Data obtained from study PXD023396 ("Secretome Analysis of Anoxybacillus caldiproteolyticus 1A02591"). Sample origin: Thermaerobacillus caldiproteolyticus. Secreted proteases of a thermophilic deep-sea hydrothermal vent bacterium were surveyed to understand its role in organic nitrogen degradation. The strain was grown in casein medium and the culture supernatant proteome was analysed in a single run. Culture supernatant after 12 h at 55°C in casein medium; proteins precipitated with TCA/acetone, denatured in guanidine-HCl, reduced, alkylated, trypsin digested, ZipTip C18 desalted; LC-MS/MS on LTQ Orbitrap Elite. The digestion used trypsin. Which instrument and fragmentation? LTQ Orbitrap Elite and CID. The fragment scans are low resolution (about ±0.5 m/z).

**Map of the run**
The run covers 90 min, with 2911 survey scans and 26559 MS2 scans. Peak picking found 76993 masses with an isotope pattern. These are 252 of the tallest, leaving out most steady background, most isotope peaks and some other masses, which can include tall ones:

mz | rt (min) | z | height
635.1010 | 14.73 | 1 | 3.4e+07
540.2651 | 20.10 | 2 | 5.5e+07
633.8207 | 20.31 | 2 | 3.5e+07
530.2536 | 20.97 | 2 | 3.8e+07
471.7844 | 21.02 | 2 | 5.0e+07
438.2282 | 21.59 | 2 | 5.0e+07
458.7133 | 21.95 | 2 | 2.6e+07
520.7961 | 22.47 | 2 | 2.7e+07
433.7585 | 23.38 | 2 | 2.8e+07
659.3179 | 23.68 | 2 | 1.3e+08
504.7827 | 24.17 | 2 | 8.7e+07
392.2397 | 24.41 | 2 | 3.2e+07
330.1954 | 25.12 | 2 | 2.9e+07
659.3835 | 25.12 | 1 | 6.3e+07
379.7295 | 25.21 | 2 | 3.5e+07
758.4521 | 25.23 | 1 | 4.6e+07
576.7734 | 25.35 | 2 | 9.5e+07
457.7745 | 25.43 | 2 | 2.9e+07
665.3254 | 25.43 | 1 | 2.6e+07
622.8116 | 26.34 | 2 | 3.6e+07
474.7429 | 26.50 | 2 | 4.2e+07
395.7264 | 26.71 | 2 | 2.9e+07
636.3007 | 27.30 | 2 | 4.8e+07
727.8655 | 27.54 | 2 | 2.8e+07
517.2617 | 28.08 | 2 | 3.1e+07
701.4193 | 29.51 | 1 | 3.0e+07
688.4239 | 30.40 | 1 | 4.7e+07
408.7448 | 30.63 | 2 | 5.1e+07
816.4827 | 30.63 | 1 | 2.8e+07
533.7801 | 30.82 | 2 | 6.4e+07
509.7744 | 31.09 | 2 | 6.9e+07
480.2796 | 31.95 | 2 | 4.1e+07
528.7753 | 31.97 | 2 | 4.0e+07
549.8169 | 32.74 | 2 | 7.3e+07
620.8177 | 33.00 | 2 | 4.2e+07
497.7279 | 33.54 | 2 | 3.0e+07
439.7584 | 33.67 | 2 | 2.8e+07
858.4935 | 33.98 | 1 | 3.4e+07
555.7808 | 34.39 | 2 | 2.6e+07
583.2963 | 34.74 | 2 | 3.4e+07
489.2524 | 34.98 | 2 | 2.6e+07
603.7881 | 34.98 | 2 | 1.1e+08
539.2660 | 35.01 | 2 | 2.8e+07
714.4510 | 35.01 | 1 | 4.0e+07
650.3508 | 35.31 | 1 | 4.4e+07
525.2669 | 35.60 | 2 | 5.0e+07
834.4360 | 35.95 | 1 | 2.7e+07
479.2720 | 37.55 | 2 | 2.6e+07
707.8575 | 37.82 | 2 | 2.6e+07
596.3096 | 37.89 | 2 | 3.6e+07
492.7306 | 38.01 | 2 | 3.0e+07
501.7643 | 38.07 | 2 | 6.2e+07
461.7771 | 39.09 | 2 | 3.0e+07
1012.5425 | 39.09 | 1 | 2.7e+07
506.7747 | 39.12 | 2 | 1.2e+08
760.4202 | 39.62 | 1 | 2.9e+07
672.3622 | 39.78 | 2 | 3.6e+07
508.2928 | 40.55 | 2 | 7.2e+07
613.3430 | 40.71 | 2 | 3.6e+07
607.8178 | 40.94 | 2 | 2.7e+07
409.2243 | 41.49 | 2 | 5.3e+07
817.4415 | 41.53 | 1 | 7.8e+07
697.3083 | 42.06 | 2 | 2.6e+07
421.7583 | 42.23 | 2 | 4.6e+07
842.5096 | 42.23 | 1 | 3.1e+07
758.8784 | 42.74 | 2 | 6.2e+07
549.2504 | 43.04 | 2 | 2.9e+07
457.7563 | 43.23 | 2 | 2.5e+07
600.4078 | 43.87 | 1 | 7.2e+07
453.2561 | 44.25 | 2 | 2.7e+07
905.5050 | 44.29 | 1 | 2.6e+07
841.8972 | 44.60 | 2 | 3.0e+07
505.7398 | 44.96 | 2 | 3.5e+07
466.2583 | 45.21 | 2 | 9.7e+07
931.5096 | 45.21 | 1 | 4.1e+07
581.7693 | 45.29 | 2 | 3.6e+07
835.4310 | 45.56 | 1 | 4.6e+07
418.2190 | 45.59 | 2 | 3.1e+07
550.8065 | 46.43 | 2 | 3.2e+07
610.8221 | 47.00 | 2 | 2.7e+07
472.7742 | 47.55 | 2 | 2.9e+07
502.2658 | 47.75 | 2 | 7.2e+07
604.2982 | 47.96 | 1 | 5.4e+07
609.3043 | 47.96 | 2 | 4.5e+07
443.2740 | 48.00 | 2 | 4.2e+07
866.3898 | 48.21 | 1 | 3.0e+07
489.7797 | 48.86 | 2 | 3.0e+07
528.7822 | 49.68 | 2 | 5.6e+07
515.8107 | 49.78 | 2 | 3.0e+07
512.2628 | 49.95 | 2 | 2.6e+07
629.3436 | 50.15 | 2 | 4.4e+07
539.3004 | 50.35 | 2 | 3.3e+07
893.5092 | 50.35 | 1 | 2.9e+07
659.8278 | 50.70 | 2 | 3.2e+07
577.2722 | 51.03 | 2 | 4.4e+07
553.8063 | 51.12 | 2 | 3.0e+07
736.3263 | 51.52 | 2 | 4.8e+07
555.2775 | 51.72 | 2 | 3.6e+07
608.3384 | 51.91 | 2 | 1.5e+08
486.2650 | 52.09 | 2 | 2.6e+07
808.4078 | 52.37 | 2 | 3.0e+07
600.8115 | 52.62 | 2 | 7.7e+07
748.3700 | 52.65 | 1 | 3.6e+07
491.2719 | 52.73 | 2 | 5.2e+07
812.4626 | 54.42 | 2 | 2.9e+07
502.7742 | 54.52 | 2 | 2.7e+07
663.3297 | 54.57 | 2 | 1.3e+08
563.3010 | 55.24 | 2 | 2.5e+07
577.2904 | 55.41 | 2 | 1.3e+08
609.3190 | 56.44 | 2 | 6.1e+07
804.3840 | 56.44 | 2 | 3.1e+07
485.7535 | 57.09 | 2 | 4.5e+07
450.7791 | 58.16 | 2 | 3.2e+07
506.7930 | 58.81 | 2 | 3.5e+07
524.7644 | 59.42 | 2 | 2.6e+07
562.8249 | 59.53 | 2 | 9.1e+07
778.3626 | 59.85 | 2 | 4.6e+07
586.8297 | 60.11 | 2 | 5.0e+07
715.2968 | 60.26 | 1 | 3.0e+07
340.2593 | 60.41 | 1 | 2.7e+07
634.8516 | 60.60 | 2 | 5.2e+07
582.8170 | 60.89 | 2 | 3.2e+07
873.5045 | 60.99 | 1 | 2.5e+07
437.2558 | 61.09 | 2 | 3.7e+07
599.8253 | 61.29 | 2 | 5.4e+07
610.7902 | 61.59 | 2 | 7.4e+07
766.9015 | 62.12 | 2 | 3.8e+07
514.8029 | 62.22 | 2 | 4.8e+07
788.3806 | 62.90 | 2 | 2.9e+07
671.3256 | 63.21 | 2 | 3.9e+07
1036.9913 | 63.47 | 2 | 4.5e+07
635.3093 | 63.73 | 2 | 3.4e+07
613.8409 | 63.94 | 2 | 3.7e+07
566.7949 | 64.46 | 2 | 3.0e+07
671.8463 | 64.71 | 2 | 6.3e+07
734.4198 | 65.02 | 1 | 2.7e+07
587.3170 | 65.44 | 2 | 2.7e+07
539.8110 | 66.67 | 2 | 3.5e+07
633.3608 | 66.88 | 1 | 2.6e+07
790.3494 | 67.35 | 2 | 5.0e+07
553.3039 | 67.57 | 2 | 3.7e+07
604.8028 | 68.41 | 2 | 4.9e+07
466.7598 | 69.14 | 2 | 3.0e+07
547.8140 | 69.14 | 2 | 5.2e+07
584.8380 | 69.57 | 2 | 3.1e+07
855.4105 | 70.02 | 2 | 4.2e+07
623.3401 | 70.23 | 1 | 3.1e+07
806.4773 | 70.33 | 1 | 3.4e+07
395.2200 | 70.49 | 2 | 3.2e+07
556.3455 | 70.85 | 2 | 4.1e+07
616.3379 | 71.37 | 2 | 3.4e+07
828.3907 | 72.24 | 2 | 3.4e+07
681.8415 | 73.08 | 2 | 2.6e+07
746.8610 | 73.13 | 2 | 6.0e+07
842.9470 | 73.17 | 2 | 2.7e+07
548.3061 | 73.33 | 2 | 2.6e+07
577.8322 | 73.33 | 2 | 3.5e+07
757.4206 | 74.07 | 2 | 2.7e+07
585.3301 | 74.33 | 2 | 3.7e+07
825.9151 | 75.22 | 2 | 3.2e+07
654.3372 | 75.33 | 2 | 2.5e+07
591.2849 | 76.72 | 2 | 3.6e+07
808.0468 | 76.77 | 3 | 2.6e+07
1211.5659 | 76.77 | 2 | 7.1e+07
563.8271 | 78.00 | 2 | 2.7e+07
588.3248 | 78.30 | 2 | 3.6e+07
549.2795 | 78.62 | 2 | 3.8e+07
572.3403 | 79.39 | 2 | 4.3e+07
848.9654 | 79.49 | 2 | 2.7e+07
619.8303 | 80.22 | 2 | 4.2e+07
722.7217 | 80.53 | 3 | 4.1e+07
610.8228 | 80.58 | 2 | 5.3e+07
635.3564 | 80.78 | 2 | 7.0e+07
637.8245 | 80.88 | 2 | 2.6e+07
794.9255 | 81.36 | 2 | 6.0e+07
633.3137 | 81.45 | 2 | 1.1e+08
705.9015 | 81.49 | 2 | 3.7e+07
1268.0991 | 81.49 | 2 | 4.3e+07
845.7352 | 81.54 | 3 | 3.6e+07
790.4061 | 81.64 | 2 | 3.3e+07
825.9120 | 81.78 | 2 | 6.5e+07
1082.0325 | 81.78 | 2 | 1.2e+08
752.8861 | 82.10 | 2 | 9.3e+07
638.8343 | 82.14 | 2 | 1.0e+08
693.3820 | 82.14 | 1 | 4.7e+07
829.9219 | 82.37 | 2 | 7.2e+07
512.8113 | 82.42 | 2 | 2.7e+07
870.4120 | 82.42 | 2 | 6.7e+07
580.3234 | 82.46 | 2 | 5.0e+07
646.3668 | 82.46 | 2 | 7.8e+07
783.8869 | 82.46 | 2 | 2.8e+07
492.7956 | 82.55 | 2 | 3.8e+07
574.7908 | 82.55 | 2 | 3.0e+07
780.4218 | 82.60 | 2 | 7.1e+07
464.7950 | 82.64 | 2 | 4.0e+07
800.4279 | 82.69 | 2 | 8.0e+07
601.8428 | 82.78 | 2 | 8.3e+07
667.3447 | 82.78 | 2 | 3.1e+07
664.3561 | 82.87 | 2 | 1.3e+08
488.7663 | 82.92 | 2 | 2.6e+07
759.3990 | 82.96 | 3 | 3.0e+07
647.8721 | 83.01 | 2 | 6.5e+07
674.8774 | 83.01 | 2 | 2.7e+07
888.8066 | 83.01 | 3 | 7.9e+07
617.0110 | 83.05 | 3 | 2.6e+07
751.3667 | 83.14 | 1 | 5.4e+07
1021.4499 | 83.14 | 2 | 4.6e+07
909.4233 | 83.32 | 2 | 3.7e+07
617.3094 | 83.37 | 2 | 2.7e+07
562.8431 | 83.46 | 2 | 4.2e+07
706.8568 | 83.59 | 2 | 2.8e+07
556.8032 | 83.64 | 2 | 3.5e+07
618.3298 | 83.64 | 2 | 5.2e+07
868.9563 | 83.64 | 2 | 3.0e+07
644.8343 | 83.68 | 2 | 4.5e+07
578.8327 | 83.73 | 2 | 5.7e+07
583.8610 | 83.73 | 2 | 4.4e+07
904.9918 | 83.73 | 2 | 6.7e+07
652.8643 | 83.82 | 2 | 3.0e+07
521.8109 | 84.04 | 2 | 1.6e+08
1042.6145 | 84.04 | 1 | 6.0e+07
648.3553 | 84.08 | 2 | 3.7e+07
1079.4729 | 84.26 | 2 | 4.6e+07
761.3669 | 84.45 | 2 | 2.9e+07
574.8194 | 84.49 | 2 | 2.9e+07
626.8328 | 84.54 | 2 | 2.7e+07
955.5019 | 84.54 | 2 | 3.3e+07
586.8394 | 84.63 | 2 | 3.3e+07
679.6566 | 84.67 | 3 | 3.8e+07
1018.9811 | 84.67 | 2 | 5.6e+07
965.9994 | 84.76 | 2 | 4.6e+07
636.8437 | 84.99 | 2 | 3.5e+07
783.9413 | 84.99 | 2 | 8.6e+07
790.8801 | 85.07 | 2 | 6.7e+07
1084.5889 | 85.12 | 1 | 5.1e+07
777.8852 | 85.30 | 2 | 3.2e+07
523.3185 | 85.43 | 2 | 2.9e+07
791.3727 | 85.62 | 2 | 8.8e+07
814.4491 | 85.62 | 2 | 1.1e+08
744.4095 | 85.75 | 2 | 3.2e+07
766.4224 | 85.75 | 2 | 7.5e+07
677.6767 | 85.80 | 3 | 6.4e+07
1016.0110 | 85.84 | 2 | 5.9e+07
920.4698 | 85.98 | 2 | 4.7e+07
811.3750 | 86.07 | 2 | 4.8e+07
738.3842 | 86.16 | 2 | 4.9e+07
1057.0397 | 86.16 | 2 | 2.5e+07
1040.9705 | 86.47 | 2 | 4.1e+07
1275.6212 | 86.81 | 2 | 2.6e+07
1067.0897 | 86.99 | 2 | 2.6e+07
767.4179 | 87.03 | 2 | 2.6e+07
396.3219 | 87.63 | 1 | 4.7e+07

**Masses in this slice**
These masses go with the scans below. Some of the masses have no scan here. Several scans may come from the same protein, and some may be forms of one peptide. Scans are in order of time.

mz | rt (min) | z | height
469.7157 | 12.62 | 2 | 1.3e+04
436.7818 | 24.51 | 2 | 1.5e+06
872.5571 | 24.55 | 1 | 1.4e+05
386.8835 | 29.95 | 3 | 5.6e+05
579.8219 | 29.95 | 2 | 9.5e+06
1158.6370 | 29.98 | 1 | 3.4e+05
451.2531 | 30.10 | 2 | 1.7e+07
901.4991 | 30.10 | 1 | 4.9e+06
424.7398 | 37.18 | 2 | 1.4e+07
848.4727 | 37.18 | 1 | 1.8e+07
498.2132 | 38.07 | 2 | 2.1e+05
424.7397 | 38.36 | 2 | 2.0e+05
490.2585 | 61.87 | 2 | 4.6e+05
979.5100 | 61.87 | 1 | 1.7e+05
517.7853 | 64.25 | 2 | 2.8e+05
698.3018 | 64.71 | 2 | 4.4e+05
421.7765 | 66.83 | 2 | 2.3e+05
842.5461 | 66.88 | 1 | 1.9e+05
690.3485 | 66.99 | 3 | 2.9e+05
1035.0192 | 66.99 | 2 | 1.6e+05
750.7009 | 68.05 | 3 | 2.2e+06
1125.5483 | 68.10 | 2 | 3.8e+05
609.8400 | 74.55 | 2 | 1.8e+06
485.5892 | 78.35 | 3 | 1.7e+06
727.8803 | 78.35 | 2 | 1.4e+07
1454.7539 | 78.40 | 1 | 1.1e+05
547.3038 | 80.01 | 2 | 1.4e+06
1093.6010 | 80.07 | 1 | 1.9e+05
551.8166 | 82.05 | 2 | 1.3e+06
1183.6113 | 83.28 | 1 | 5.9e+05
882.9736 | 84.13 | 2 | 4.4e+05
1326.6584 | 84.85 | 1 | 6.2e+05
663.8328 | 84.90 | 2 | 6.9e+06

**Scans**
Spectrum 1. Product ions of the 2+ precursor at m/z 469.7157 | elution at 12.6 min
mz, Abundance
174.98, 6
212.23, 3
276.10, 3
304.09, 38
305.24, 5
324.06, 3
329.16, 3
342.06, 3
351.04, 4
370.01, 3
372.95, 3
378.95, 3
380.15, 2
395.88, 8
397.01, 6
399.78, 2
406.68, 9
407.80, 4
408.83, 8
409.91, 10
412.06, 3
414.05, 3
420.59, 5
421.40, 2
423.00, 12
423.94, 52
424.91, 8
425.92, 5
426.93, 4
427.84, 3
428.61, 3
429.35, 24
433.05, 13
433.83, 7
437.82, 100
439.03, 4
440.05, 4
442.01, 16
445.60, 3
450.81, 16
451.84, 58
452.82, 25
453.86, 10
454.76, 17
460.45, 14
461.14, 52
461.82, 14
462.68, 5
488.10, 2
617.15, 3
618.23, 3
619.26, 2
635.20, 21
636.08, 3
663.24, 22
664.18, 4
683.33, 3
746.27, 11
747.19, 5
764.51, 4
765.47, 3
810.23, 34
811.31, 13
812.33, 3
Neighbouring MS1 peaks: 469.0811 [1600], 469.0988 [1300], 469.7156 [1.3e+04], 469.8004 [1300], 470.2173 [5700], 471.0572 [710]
Best match: KM(+15.99)TEEER [0.70]
Peak annotations:
| m/z | ion |
|---|---|
| 174.98 | y1 |
| 276.10 | b2 |
| 304.09 | y2 |
| 433.05 | y3 |
| 461.14 | parent-H2O 2+ |
| 488.10 | b4-H2O |
| 617.15 | b5-H2O |
| 618.23 | b5-NH3 |
| 635.20 | b5 |
| 636.08 | b5 isotope |
| 663.24 | y5 |
| 664.18 | y5 isotope |
| 746.27 | b6-H2O |
| 810.23 | y6 |
| 811.31 | y6 isotope |

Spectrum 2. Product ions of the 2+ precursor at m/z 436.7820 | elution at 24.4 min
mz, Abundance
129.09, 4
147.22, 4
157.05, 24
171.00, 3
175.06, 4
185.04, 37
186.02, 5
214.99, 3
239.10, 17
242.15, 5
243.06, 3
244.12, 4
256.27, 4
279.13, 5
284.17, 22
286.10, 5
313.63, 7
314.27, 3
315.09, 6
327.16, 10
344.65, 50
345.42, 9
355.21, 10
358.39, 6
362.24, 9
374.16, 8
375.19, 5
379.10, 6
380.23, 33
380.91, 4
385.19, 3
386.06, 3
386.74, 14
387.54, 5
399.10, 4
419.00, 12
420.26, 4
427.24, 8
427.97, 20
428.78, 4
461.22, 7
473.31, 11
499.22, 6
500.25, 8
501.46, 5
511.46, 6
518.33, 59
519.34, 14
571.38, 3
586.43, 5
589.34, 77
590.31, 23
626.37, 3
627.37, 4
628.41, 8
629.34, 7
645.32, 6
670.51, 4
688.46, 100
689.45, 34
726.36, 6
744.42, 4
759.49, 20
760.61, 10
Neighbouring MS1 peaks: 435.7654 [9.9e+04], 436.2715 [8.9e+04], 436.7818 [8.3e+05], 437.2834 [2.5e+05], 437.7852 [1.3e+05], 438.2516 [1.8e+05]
Best match: IAVAGVSKK [0.99]
Peak annotations:
| m/z | ion |
|---|---|
| 129.09 | y1-H2O |
| 147.22 | y1 |
| 157.05 | a2 |
| 185.04 | b2 |
| 256.27 | a3 |
| 284.17 | b3 |
| 344.65 | y7 2+ |
| 355.21 | b4 |
| 362.24 | y3 |
| 380.23 | y8 2+ |
| 427.97 | parent-H2O 2+ |
| 461.22 | y4 |
| 500.25 | y5-H2O |
| 511.46 | b6 |
| 518.33 | y5 |
| 519.34 | y5 isotope |
| 571.38 | y6-H2O |
| 589.34 | y6 |
| 590.31 | y6 isotope |
| 670.51 | y7-H2O |
| 688.46 | y7 |
| 689.45 | y7 isotope |
| 726.36 | b8 |
| 759.49 | y8 |
| 760.61 | y8 isotope |

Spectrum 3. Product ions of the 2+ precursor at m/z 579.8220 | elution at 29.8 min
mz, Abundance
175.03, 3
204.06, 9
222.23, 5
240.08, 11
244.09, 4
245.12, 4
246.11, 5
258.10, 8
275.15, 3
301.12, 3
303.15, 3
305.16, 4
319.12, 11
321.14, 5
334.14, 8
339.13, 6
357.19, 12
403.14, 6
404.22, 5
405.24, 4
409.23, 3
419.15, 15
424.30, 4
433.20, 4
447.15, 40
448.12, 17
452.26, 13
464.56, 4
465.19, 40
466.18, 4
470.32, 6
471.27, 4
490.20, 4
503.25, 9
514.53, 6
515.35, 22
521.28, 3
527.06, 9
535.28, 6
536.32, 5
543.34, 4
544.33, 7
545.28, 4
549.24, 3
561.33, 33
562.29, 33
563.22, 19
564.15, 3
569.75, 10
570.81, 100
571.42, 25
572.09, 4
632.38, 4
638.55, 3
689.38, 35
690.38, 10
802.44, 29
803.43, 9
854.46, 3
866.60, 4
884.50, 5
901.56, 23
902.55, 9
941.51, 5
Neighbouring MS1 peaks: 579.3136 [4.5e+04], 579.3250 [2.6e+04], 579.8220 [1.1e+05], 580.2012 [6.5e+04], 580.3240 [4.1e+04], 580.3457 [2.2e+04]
Best match: EKVLGEVEQK [0.99]
Peak annotations:
| m/z | ion |
|---|---|
| 240.08 | b2-H2O |
| 258.10 | b2 |
| 275.15 | y2 |
| 339.13 | b3-H2O |
| 357.19 | b3 |
| 404.22 | y3 |
| 452.26 | b4-H2O |
| 470.32 | b4 |
| 503.25 | y4 |
| 515.35 | y9 2+ |
| 570.81 | parent-H2O 2+ |
| 632.38 | y5 |
| 689.38 | y6 |
| 690.38 | y6 isotope |
| 802.44 | y7 |
| 803.43 | y7 isotope |
| 901.56 | y8 |
| 902.55 | y8 isotope |

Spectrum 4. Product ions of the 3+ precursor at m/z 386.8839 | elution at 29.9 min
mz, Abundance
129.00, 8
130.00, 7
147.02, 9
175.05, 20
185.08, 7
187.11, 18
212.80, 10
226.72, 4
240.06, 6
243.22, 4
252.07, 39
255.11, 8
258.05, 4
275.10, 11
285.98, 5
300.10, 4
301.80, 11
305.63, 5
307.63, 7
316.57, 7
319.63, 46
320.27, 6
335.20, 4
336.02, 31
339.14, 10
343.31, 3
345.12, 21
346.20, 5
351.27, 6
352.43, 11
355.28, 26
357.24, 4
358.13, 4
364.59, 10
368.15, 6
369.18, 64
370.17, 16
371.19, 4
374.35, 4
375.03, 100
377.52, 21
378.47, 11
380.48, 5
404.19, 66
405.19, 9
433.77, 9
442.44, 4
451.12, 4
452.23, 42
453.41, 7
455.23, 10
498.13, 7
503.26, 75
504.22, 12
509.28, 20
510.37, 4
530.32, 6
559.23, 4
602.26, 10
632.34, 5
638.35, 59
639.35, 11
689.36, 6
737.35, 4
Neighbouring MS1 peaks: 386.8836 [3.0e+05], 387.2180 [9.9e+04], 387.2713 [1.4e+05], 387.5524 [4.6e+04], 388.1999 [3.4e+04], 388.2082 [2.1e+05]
The same neutral mass as scan 3, in a different charge state and at about the same time. The peaks in common include that scan's b3, y2, y3, y4, y5 and y6.
Best match: EKVLGEVEQK [0.99]
Peak annotations:
| m/z | ion |
|---|---|
| 147.02 | y1 |
| 252.07 | y4 2+ |
| 275.10 | y2 |
| 319.63 | b6-H2O 2+ |
| 339.14 | b3-H2O |
| 345.12 | y6 2+ |
| 357.24 | b3 |
| 369.18 | b7-H2O 2+ |
| 404.19 | y3 |
| 405.19 | y3 isotope |
| 433.77 | b8-H2O 2+ |
| 452.23 | b4-H2O |
| 453.41 | b4-H2O isotope |
| 503.26 | y4 |
| 504.22 | y4 isotope |
| 509.28 | b5-H2O |
| 510.37 | b5-H2O isotope |
| 632.34 | y5 |
| 689.36 | y6 |

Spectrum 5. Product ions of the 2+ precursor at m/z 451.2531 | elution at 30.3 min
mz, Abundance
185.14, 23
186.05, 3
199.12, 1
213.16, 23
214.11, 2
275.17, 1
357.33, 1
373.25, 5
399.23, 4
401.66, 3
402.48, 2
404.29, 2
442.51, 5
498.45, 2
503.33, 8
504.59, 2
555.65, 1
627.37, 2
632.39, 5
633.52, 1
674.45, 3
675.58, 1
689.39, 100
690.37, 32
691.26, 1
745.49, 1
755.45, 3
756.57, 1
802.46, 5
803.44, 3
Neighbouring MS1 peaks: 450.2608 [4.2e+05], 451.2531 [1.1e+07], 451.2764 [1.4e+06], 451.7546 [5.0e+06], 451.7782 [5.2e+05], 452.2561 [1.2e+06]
Relative to scan 3, the neutral mass is about 257.14 Da lighter. The peaks in common include scan 3's y2, y3, y4, y5, y6 and y7. Moved by the same mass: scan 3's b4 to 213.16 (b2 here).
Best match: VLGEVEQK [0.99]
Peak annotations:
| m/z | ion |
|---|---|
| 185.14 | a2 |
| 213.16 | b2 |
| 275.17 | y2 |
| 399.23 | b4 |
| 401.66 | y7 2+ |
| 404.29 | y3 |
| 442.51 | parent-H2O 2+ |
| 503.33 | y4 |
| 627.37 | b6 |
| 632.39 | y5 |
| 633.52 | y5 isotope |
| 689.39 | y6 |
| 690.37 | y6 isotope |
| 755.45 | b7 |
| 756.57 | b7 isotope |
| 802.46 | y7 |
| 803.44 | y7 isotope |

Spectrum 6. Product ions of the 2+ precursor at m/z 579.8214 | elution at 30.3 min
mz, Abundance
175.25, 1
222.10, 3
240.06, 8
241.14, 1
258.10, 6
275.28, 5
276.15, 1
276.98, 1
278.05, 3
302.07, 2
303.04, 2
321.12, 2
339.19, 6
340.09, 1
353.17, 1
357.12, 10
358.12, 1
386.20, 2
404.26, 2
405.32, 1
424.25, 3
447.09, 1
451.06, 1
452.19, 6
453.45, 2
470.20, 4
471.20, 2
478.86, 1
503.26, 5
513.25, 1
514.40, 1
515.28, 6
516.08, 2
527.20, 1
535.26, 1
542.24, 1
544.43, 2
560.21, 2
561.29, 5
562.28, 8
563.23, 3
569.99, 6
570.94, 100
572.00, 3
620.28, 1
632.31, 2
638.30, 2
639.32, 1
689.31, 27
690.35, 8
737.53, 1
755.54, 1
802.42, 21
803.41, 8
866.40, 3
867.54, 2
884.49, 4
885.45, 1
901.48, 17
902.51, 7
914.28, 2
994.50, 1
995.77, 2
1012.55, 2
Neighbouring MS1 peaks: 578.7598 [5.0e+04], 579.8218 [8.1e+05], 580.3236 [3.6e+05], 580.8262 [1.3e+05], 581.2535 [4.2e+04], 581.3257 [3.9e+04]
Same precursor as scan 3. The peaks in common include that scan's b4, y2, y4, y5, y6, y7, y8 and y9 2+.
Best match: EKVLGEVEQK [0.99]
Peak annotations:
| m/z | ion |
|---|---|
| 240.06 | b2-H2O |
| 275.28 | y2 |
| 339.19 | b3-H2O |
| 357.12 | b3 |
| 358.12 | b3 isotope |
| 386.20 | y3-H2O |
| 452.19 | b4-H2O |
| 470.20 | b4 |
| 503.26 | y4 |
| 515.28 | y9 2+ |
| 570.94 | parent-H2O 2+ |
| 632.31 | y5 |
| 638.30 | b6-H2O |
| 689.31 | y6 |
| 690.35 | y6 isotope |
| 802.42 | y7 |
| 803.41 | y7 isotope |
| 866.40 | b8-H2O |
| 867.54 | b8-H2O isotope |
| 901.48 | y8 |
| 902.51 | y8 isotope |

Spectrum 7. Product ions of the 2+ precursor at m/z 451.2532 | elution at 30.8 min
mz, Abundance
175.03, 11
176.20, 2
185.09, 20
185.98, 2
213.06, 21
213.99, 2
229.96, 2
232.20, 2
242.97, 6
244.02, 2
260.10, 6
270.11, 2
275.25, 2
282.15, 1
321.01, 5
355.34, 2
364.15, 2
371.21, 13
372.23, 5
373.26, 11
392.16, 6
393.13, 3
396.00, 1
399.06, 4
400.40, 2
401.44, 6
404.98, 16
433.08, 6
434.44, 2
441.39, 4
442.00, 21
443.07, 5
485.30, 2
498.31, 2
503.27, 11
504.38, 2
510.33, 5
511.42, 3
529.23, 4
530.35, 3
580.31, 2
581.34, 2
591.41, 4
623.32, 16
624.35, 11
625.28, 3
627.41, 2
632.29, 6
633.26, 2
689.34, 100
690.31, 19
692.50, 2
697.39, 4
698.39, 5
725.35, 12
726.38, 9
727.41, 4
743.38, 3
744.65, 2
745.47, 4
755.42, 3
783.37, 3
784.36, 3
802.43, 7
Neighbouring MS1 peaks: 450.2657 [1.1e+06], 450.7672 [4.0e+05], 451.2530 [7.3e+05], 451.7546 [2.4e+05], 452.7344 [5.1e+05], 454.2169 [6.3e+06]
Same precursor as scan 5. The peaks in common include scan 5's b2, b6, b7, y4, y5, y6 and y7.
Best match: VLGEVEQK [0.99]
Peak annotations:
| m/z | ion |
|---|---|
| 185.09 | a2 |
| 213.06 | b2 |
| 270.11 | b3 |
| 371.21 | a4 |
| 442.00 | parent-H2O 2+ |
| 498.31 | b5 |
| 503.27 | y4 |
| 504.38 | y4 isotope |
| 627.41 | b6 |
| 632.29 | y5 |
| 633.26 | y5 isotope |
| 689.34 | y6 |
| 690.31 | y6 isotope |
| 755.42 | b7 |
| 784.36 | y7-H2O |
| 802.43 | y7 |

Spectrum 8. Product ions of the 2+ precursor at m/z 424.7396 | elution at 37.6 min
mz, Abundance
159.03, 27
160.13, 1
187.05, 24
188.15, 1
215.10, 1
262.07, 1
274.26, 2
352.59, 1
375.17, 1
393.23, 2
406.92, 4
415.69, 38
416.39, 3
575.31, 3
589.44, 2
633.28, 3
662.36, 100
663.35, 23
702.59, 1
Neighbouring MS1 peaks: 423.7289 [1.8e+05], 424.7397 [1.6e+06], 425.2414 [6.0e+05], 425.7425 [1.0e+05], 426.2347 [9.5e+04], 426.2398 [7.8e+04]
Best match: SVSSLVEK [0.98]
Peak annotations:
| m/z | ion |
|---|---|
| 159.03 | a2 |
| 187.05 | b2 |
| 375.17 | y3 |
| 415.69 | parent-H2O 2+ |
| 575.31 | y5 |
| 662.36 | y6 |
| 663.35 | y6 isotope |

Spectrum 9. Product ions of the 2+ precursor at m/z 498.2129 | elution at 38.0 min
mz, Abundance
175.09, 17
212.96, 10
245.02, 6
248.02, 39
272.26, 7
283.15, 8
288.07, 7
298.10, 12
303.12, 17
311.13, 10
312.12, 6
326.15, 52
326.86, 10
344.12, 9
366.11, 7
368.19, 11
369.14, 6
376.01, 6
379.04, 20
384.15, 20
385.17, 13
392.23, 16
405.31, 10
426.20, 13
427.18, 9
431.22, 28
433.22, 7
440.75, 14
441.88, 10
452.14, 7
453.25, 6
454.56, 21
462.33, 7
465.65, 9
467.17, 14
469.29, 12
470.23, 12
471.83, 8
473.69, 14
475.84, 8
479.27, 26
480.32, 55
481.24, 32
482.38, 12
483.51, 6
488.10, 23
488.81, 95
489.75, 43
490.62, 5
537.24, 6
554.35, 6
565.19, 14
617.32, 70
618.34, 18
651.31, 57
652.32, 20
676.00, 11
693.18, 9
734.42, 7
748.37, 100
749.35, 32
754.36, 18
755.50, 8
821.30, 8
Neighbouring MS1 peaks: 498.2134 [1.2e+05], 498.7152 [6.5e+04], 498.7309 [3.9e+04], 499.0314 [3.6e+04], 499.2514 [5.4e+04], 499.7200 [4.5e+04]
Best match: SC(+57.02)MWQQR [0.99]
Peak annotations:
| m/z | ion |
|---|---|
| 175.09 | y1 |
| 248.02 | b2 |
| 303.12 | y2 |
| 379.04 | b3 |
| 431.22 | y3 |
| 488.81 | parent-H2O 2+ |
| 537.24 | a4 |
| 565.19 | b4 |
| 617.32 | y4 |
| 618.34 | y4 isotope |
| 693.18 | b5 |
| 748.37 | y5 |
| 749.35 | y5 isotope |
| 821.30 | b6 |

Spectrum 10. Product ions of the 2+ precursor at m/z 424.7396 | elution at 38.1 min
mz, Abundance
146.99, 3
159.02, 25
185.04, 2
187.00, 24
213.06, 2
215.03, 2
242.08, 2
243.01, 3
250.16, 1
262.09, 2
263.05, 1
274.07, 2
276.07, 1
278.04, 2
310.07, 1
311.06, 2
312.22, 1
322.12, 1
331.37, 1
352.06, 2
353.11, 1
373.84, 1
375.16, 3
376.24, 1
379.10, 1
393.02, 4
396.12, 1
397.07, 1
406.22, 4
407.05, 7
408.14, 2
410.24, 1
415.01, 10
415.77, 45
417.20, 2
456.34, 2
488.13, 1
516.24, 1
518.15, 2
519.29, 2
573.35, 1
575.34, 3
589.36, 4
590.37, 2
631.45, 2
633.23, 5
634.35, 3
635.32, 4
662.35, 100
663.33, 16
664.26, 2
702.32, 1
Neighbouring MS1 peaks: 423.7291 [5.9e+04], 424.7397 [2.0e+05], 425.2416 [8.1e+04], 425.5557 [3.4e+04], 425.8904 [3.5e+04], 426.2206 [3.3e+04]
Same precursor as scan 8. Recurring here: that scan's b2, y3, y5 and y6.
Best match: SVSSLVEK [0.99]
Peak annotations:
| m/z | ion |
|---|---|
| 146.99 | y1 |
| 159.02 | a2 |
| 187.00 | b2 |
| 375.16 | y3 |
| 376.24 | y3 isotope |
| 415.77 | parent-H2O 2+ |
| 575.34 | y5 |
| 662.35 | y6 |
| 663.33 | y6 isotope |

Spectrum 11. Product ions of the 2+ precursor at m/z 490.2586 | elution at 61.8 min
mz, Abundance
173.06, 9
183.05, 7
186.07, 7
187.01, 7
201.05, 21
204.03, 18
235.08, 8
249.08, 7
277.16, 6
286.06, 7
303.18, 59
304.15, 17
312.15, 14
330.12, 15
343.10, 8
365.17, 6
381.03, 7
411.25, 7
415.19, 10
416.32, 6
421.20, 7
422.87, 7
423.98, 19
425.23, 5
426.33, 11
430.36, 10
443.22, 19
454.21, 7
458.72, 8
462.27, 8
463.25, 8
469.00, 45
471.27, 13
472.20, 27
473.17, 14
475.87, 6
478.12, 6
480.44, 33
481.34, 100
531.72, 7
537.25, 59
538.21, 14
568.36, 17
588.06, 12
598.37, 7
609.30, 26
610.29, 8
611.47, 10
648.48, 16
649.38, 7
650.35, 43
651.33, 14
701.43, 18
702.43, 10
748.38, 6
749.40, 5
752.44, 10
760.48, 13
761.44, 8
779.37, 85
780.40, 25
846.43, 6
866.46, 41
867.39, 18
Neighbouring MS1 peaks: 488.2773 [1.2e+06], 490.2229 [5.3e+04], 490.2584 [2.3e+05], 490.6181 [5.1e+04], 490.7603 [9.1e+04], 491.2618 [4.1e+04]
Best match: ISELGDFAK [0.99]
Peak annotations:
| m/z | ion |
|---|---|
| 173.06 | a2 |
| 183.05 | b2-H2O |
| 201.05 | b2 |
| 312.15 | b3-H2O |
| 330.12 | b3 |
| 365.17 | y3 |
| 443.22 | b4 |
| 481.34 | parent-H2O 2+ |
| 537.25 | y5 |
| 538.21 | y5 isotope |
| 650.35 | y6 |
| 651.33 | y6 isotope |
| 779.37 | y7 |
| 780.40 | y7 isotope |
| 866.46 | y8 |
| 867.39 | y8 isotope |

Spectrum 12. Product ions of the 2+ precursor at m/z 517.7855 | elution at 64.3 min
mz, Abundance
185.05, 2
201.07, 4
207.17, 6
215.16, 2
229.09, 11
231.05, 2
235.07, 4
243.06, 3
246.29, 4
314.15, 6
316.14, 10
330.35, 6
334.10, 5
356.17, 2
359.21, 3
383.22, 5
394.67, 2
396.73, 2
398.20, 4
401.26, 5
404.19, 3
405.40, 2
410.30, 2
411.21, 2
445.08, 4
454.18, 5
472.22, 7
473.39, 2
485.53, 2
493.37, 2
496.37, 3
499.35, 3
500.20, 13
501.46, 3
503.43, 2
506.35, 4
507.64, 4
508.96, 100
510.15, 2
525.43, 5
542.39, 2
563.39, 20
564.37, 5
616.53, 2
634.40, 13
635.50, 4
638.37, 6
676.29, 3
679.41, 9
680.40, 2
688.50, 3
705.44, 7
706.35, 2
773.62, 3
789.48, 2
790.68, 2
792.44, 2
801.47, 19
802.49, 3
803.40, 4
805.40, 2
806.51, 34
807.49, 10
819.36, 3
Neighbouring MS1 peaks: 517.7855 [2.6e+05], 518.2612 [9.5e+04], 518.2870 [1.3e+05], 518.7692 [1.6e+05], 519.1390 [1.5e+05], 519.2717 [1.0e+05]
Best match: VETAAGFLAR [0.99]
Peak annotations:
| m/z | ion |
|---|---|
| 201.07 | a2 |
| 229.09 | b2 |
| 246.29 | y2 |
| 330.35 | b3 |
| 359.21 | y3 |
| 383.22 | b4-H2O |
| 401.26 | b4 |
| 454.18 | b5-H2O |
| 472.22 | b5 |
| 473.39 | b5 isotope |
| 506.35 | y4 |
| 508.96 | parent-H2O 2+ |
| 563.39 | y5 |
| 564.37 | y5 isotope |
| 634.40 | y6 |
| 635.50 | y6 isotope |
| 676.29 | b7 |
| 688.50 | y7-NH3 |
| 705.44 | y7 |
| 706.35 | y7 isotope |
| 806.51 | y8 |
| 807.49 | y8 isotope |

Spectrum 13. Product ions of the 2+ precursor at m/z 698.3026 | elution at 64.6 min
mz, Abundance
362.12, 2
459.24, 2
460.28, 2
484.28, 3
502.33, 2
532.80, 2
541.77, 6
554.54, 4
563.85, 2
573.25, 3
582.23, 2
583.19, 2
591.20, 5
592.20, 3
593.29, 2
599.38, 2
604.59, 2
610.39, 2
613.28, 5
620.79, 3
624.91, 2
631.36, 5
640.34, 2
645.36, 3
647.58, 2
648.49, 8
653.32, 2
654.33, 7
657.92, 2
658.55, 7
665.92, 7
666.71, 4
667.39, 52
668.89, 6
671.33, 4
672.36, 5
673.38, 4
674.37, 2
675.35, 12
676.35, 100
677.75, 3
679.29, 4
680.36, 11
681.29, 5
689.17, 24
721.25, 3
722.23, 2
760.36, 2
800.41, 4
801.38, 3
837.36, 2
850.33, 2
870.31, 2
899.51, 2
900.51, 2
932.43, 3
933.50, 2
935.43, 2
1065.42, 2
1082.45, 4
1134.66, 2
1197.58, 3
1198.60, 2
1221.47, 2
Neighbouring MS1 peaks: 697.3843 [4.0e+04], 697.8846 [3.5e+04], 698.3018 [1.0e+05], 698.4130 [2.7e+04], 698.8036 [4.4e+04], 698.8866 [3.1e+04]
Best match: not identified

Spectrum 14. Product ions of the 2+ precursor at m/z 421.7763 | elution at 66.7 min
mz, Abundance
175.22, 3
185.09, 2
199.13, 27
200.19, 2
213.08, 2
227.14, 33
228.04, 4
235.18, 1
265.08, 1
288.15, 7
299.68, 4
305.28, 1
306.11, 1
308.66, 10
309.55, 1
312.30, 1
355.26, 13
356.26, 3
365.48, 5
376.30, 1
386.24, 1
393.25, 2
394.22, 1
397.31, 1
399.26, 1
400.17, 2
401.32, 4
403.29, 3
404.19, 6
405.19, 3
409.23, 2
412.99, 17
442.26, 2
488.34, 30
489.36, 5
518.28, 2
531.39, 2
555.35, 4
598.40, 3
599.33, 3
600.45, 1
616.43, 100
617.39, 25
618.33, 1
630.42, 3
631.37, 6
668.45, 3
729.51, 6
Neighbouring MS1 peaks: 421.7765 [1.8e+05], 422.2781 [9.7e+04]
Best match: ILQSLIR [0.99]
Peak annotations:
| m/z | ion |
|---|---|
| 175.22 | y1 |
| 199.13 | a2 |
| 227.14 | b2 |
| 288.15 | y2 |
| 308.66 | y5 2+ |
| 355.26 | b3 |
| 356.26 | b3 isotope |
| 401.32 | y3 |
| 412.99 | parent-H2O 2+ |
| 442.26 | b4 |
| 488.34 | y4 |
| 489.36 | y4 isotope |
| 555.35 | b5 |
| 598.40 | y5-H2O |
| 616.43 | y5 |
| 617.39 | y5 isotope |
| 668.45 | b6 |
| 729.51 | y6 |

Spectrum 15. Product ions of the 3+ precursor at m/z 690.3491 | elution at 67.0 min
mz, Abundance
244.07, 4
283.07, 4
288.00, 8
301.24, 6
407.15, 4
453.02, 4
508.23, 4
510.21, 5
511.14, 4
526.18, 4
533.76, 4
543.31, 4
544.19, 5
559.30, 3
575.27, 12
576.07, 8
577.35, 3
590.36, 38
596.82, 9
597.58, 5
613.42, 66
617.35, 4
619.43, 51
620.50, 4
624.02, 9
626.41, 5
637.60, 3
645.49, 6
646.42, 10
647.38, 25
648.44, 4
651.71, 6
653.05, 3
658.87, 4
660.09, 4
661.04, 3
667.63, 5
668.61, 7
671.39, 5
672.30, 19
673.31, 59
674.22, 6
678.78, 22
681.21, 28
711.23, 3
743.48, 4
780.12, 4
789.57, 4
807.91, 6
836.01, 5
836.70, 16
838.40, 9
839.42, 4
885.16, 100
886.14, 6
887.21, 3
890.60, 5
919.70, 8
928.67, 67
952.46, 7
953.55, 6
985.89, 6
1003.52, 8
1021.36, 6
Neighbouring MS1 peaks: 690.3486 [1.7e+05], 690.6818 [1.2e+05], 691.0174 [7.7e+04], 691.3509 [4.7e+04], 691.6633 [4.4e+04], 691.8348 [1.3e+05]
Best match: VNSPGGGVVESAEIHDQFVK [0.99]
Peak annotations:
| m/z | ion |
|---|---|
| 301.24 | b3 |
| 590.36 | y17 3+ |
| 619.43 | y18 3+ |
| 807.91 | y15 2+ |
| 836.70 | y16 2+ |
| 885.16 | y17 2+ |
| 928.67 | y18 2+ |

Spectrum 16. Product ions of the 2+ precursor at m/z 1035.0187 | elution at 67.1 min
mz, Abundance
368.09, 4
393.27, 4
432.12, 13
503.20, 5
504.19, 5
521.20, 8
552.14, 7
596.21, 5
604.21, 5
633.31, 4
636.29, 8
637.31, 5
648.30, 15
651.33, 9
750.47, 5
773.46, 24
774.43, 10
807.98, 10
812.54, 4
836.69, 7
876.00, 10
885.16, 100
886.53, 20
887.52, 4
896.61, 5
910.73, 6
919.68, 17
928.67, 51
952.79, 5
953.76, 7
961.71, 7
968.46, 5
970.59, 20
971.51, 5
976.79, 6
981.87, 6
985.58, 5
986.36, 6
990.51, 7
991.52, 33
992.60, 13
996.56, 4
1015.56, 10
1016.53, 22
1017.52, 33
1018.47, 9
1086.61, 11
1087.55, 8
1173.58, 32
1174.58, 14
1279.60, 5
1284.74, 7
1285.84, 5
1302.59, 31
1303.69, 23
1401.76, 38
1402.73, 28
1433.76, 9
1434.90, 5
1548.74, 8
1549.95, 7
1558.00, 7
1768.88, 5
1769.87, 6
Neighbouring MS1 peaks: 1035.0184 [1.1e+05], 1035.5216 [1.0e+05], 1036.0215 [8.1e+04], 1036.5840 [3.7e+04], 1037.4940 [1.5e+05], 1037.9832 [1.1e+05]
The same neutral mass as scan 15, at another charge and at about the same time. The peaks in common include that scan's y15 2+, y16 2+, y17 2+ and y18 2+.
Best match: VNSPGGGVVESAEIHDQFVK [0.99]
Peak annotations:
| m/z | ion |
|---|---|
| 393.27 | y3 |
| 521.20 | y4 |
| 552.14 | b7-NH3 |
| 636.29 | y5 |
| 651.33 | b8-NH3 |
| 750.47 | b9-NH3 |
| 773.46 | y6 |
| 774.43 | y6 isotope |
| 807.98 | y15 2+ |
| 836.69 | y16 2+ |
| 876.00 | y17-H2O 2+ |
| 885.16 | y17 2+ |
| 886.53 | y7 |
| 887.52 | y7 isotope |
| 896.61 | b10 |
| 919.68 | y18-H2O 2+ |
| 928.67 | y18 2+ |
| 985.58 | y19 2+ |
| 1015.56 | y8 |
| 1086.61 | y9 |
| 1087.55 | y9 isotope |
| 1173.58 | y10 |
| 1174.58 | y10 isotope |
| 1279.60 | b14-NH3 |
| 1284.74 | y11-H2O |
| 1285.84 | y11-H2O isotope |
| 1302.59 | y11 |
| 1303.69 | y11 isotope |
| 1401.76 | y12 |
| 1402.73 | y12 isotope |
| 1433.76 | b15 |
| 1434.90 | b15 isotope |
| 1548.74 | b16 |
| 1768.88 | y17 |
| 1769.87 | y17 isotope |

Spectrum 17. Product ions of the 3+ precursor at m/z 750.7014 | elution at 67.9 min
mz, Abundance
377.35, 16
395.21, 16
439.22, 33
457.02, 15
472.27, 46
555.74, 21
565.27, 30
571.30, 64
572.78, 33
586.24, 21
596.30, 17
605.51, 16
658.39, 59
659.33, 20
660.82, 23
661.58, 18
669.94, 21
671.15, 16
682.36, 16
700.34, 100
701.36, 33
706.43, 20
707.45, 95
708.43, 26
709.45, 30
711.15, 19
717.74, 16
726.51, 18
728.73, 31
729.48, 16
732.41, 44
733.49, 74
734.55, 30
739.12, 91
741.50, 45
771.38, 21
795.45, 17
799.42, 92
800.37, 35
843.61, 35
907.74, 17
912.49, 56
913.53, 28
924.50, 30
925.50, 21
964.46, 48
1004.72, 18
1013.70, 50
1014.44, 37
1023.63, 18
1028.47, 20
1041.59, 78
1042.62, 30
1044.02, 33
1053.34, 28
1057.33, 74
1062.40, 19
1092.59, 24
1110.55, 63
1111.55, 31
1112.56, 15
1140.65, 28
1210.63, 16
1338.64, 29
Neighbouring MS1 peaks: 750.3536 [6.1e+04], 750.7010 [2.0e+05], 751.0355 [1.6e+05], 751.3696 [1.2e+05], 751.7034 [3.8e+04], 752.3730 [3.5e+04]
Best match: HSVLQTEEGEVELVEGHTEK [0.99]
Peak annotations:
| m/z | ion |
|---|---|
| 377.35 | y3 |
| 457.02 | y8 2+ |
| 555.74 | b10 2+ |
| 565.27 | b5 |
| 571.30 | y5 |
| 596.30 | b11-H2O 2+ |
| 605.51 | b11 2+ or y16 3+ |
| 660.82 | b12-H2O 2+ |
| 669.94 | b12 2+ |
| 682.36 | y6-H2O |
| 700.34 | y6 |
| 701.36 | y6 isotope |
| 726.51 | b13 2+ |
| 728.73 | y13 2+ |
| 795.45 | b7 |
| 799.42 | y7 |
| 800.37 | y7 isotope |
| 843.61 | y15 2+ |
| 907.74 | y16 2+ |
| 912.49 | y8 |
| 913.53 | y8 isotope |
| 924.50 | b8 |
| 925.50 | b8 isotope |
| 964.46 | y17 2+ or b9-NH3 |
| 1013.70 | y18 2+ |
| 1041.59 | y9 |
| 1042.62 | y9 isotope |
| 1057.33 | y19 2+ |
| 1110.55 | b10 |
| 1111.55 | b10 isotope |
| 1140.65 | y10 |
| 1338.64 | b12 |

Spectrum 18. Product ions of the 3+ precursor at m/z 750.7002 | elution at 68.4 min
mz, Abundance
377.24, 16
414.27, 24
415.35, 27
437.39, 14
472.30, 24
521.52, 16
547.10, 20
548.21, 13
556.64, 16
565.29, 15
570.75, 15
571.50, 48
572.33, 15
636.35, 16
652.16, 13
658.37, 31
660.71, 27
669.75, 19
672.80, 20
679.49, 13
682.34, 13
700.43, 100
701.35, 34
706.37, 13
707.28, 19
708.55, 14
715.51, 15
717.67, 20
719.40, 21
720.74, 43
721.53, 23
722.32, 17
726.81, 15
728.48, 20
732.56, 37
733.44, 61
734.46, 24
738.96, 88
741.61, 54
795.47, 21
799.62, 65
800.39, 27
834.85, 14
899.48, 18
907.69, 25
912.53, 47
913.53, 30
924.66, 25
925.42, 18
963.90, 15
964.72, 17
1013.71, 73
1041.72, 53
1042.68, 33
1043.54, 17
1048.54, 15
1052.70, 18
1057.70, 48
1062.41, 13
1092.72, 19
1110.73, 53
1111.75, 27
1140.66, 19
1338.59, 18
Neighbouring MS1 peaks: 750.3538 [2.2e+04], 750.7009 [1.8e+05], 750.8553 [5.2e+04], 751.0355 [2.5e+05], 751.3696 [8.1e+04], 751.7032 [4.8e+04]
Same precursor as scan 17. Recurring here: that scan's y5, y6, y7, y8, y9, y10, y13 2+ and y18 2+.
Best match: HSVLQTEEGEVELVEGHTEK [0.99]
Peak annotations:
| m/z | ion |
|---|---|
| 377.24 | y3 |
| 437.39 | b4 |
| 521.52 | y9 2+ |
| 547.10 | b10-H2O 2+ |
| 571.50 | y5 |
| 572.33 | y5 isotope |
| 700.43 | y6 |
| 701.35 | y6 isotope |
| 717.67 | b13-H2O 2+ |
| 726.81 | b13 2+ |
| 728.48 | y13 2+ |
| 795.47 | b7 |
| 799.62 | y7 |
| 907.69 | y16 2+ or b8-NH3 |
| 912.53 | y8 |
| 913.53 | y8 isotope |
| 924.66 | b8 |
| 1013.71 | y18 2+ |
| 1041.72 | y9 |
| 1042.68 | y9 isotope |
| 1052.70 | b19 2+ |
| 1092.72 | b10-H2O |
| 1110.73 | b10 |
| 1111.75 | b10 isotope |
| 1140.66 | y10 |

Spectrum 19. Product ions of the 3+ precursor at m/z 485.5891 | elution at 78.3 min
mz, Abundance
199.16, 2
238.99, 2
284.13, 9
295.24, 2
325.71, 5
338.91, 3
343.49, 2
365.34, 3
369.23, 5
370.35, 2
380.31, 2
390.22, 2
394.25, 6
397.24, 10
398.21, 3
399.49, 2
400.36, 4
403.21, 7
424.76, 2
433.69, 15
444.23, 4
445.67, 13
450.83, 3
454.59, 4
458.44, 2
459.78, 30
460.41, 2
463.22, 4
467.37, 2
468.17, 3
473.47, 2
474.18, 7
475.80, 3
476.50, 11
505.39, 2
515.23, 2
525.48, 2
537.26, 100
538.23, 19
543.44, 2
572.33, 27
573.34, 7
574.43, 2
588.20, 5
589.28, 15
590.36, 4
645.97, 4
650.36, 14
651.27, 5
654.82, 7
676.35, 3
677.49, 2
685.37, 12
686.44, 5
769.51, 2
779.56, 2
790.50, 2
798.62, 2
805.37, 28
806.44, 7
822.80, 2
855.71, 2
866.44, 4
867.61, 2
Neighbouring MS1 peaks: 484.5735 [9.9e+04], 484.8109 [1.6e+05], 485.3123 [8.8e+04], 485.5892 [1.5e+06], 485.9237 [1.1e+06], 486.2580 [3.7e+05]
Relative to scan 11, the neutral mass is about 475.24 Da heavier. Recurring here: scan 11's y3, y5, y6 and y8. Moved by the same mass: scan 11's b2 to 676.35 (b6 here), b3 to 805.37 (b7 here).
Best match: KYSPISELGDFAK [0.99]
Peak annotations:
| m/z | ion |
|---|---|
| 325.71 | y6 2+ |
| 365.34 | y3 |
| 403.21 | b7 2+ |
| 433.69 | y8 2+ |
| 459.78 | b8 2+ |
| 463.22 | y4-NH3 |
| 537.26 | y5 |
| 538.23 | y5 isotope |
| 572.33 | b5-NH3 |
| 573.34 | b5-NH3 isotope |
| 589.28 | b5 |
| 590.36 | b5 isotope |
| 650.36 | y6 |
| 651.27 | y6 isotope |
| 676.35 | b6 |
| 805.37 | b7 |
| 806.44 | b7 isotope |
| 866.44 | y8 |
| 867.61 | y8 isotope |

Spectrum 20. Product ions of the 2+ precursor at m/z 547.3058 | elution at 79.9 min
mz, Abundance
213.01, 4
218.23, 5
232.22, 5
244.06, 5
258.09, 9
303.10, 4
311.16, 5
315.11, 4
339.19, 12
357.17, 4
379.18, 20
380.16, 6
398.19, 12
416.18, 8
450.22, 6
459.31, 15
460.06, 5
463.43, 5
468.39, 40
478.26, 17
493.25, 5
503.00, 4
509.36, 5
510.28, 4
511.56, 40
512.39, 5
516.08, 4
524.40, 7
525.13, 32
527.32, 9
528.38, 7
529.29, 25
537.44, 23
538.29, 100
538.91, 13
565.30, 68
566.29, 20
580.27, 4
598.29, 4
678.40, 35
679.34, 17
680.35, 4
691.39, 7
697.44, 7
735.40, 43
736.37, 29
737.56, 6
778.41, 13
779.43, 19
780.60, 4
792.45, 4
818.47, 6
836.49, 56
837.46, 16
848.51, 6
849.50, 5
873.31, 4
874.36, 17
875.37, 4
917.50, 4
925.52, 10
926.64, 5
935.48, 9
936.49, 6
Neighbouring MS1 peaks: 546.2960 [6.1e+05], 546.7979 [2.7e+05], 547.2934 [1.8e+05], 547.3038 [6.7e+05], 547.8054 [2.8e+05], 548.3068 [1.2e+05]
Best match: TGVGTLSVFGR [0.99]
Peak annotations:
| m/z | ion |
|---|---|
| 232.22 | y2 |
| 258.09 | b3 |
| 315.11 | b4 |
| 379.18 | y3 |
| 380.16 | y3 isotope |
| 398.19 | b5-H2O |
| 416.18 | b5 |
| 459.31 | y9-H2O 2+ |
| 468.39 | y9 2+ |
| 478.26 | y4 |
| 529.29 | b6 |
| 538.29 | parent-H2O 2+ |
| 565.30 | y5 |
| 566.29 | y5 isotope |
| 598.29 | b7-H2O |
| 678.40 | y6 |
| 679.34 | y6 isotope |
| 697.44 | b8-H2O |
| 779.43 | y7 |
| 780.60 | y7 isotope |
| 818.47 | y8-H2O |
| 836.49 | y8 |
| 837.46 | y8 isotope |
| 917.50 | y9-H2O |
| 935.48 | y9 |
| 936.49 | y9 isotope |

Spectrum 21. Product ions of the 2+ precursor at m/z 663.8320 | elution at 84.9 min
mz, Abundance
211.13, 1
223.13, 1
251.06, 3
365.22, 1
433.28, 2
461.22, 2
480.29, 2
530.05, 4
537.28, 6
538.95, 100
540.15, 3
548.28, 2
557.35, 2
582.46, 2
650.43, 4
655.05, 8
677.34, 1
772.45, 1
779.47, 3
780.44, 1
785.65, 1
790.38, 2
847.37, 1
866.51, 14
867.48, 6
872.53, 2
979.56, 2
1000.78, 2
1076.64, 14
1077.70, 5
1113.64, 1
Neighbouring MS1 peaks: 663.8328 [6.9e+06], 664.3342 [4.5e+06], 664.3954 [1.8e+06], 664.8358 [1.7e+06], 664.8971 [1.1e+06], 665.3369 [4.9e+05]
Relative to scan 19, this peptide measures about 128.10 Da lighter. Recurring here: scan 19's y3, y5, y6 and y8. Shifted by that mass: scan 19's b6 to 548.28 (b5 here), b7 to 677.34 (b6 here).
Best match: YSPISELGDFAK [0.99]
Peak annotations:
| m/z | ion |
|---|---|
| 223.13 | a2 |
| 251.06 | b2 |
| 365.22 | y3 |
| 480.29 | y4 |
| 530.05 | y10-H2O 2+ |
| 537.28 | y5 |
| 538.95 | y10 2+ |
| 548.28 | b5 |
| 650.43 | y6 |
| 655.05 | parent-H2O 2+ |
| 677.34 | b6 |
| 772.45 | b7-H2O |
| 779.47 | y7 |
| 780.44 | y7 isotope |
| 790.38 | b7 |
| 866.51 | y8 |
| 867.48 | y8 isotope |
| 1076.64 | y10 |
| 1077.70 | y10 isotope |

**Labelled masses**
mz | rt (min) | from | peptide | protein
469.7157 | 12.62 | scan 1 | KM(+15.99)TEEER (uncertain) | Protease-4 (A0A7W0BXA7), if the peptide is right
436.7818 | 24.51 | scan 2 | IAVAGVSKK | AbrB family transcriptional regulator (Stage V sporulation protein T) (A0A7V9Z9T9)
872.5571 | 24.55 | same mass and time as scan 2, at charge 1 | IAVAGVSKK | AbrB family transcriptional regulator (Stage V sporulation protein T) (A0A7V9Z9T9)
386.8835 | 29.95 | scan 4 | EKVLGEVEQK | AbrB family transcriptional regulator (Stage V sporulation protein T) (A0A7V9Z9T9)
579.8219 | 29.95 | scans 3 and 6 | EKVLGEVEQK | AbrB family transcriptional regulator (Stage V sporulation protein T) (A0A7V9Z9T9)
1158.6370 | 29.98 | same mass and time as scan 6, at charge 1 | EKVLGEVEQK | AbrB family transcriptional regulator (Stage V sporulation protein T) (A0A7V9Z9T9)
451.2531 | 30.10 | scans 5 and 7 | VLGEVEQK | AbrB family transcriptional regulator (Stage V sporulation protein T) (A0A7V9Z9T9)
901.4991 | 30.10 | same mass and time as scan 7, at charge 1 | VLGEVEQK | AbrB family transcriptional regulator (Stage V sporulation protein T) (A0A7V9Z9T9)
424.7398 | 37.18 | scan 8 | SVSSLVEK | AbrB family transcriptional regulator (Stage V sporulation protein T) (A0A7V9Z9T9)
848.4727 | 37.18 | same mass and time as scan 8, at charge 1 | SVSSLVEK | AbrB family transcriptional regulator (Stage V sporulation protein T) (A0A7V9Z9T9)
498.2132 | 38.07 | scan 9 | SC(+57.02)MWQQR | thyA
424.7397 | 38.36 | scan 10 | SVSSLVEK | AbrB family transcriptional regulator (Stage V sporulation protein T) (A0A7V9Z9T9)
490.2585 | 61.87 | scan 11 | ISELGDFAK | AbrB family transcriptional regulator (Stage V sporulation protein T) (A0A7V9Z9T9)
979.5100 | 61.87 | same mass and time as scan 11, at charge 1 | ISELGDFAK | AbrB family transcriptional regulator (Stage V sporulation protein T) (A0A7V9Z9T9)
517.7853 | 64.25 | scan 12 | VETAAGFLAR | AbrB family transcriptional regulator (Stage V sporulation protein T) (A0A7V9Z9T9)
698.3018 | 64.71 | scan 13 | unknown | -
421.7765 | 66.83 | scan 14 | ILQSLIR | Protease-4 (A0A7W0BXA7)
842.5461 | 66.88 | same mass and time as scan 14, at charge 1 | ILQSLIR | Protease-4 (A0A7W0BXA7)
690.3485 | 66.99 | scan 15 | VNSPGGGVVESAEIHDQFVK | Protease-4 (A0A7W0BXA7)
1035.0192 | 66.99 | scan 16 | VNSPGGGVVESAEIHDQFVK | Protease-4 (A0A7W0BXA7)
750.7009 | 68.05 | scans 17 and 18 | HSVLQTEEGEVELVEGHTEK | AbrB family transcriptional regulator (Stage V sporulation protein T) (A0A7V9Z9T9)
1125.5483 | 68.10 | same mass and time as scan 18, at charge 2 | HSVLQTEEGEVELVEGHTEK | AbrB family transcriptional regulator (Stage V sporulation protein T) (A0A7V9Z9T9)
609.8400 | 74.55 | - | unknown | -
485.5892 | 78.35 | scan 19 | KYSPISELGDFAK | AbrB family transcriptional regulator (Stage V sporulation protein T) (A0A7V9Z9T9)
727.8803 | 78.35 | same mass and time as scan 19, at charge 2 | KYSPISELGDFAK | AbrB family transcriptional regulator (Stage V sporulation protein T) (A0A7V9Z9T9)
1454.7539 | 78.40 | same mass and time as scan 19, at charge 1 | KYSPISELGDFAK | AbrB family transcriptional regulator (Stage V sporulation protein T) (A0A7V9Z9T9)
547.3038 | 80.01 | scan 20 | TGVGTLSVFGR | thyA
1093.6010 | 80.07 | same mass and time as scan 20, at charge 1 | TGVGTLSVFGR | thyA
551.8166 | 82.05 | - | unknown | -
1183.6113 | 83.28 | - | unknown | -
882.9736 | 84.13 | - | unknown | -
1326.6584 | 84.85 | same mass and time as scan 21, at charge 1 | YSPISELGDFAK | AbrB family transcriptional regulator (Stage V sporulation protein T) (A0A7V9Z9T9)
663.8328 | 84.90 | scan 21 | YSPISELGDFAK | AbrB family transcriptional regulator (Stage V sporulation protein T) (A0A7V9Z9T9)

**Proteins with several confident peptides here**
- Scans 2, 3, 4, 5, 6, 7, 8, 10, 11, 12, 17, 18, 19 and 21: 9 peptides of AbrB family transcriptional regulator (Stage V sporulation protein T) (HNR31_003528, A0A7V9Z9T9, Thermaerobacillus caldiproteolyticus). These scans cover residues 48-60, 83-91, 97-104, 110-129, 154-163 and 165-174 of its 178 residues.
- Scans 9 and 20: 2 peptides of Thymidylate synthase (thyA, A0A7W0BYN1, Thermaerobacillus caldiproteolyticus). These scans cover residues 22-32 and 160-166 of its 264 residues.
- Scans 14, 15 and 16: 2 peptides of Protease-4 (HNR31_000570, A0A7W0BXA7, Thermaerobacillus caldiproteolyticus). These scans cover residues 111-130 and 217-223 of its 336 residues. Scan 1 may belong here too.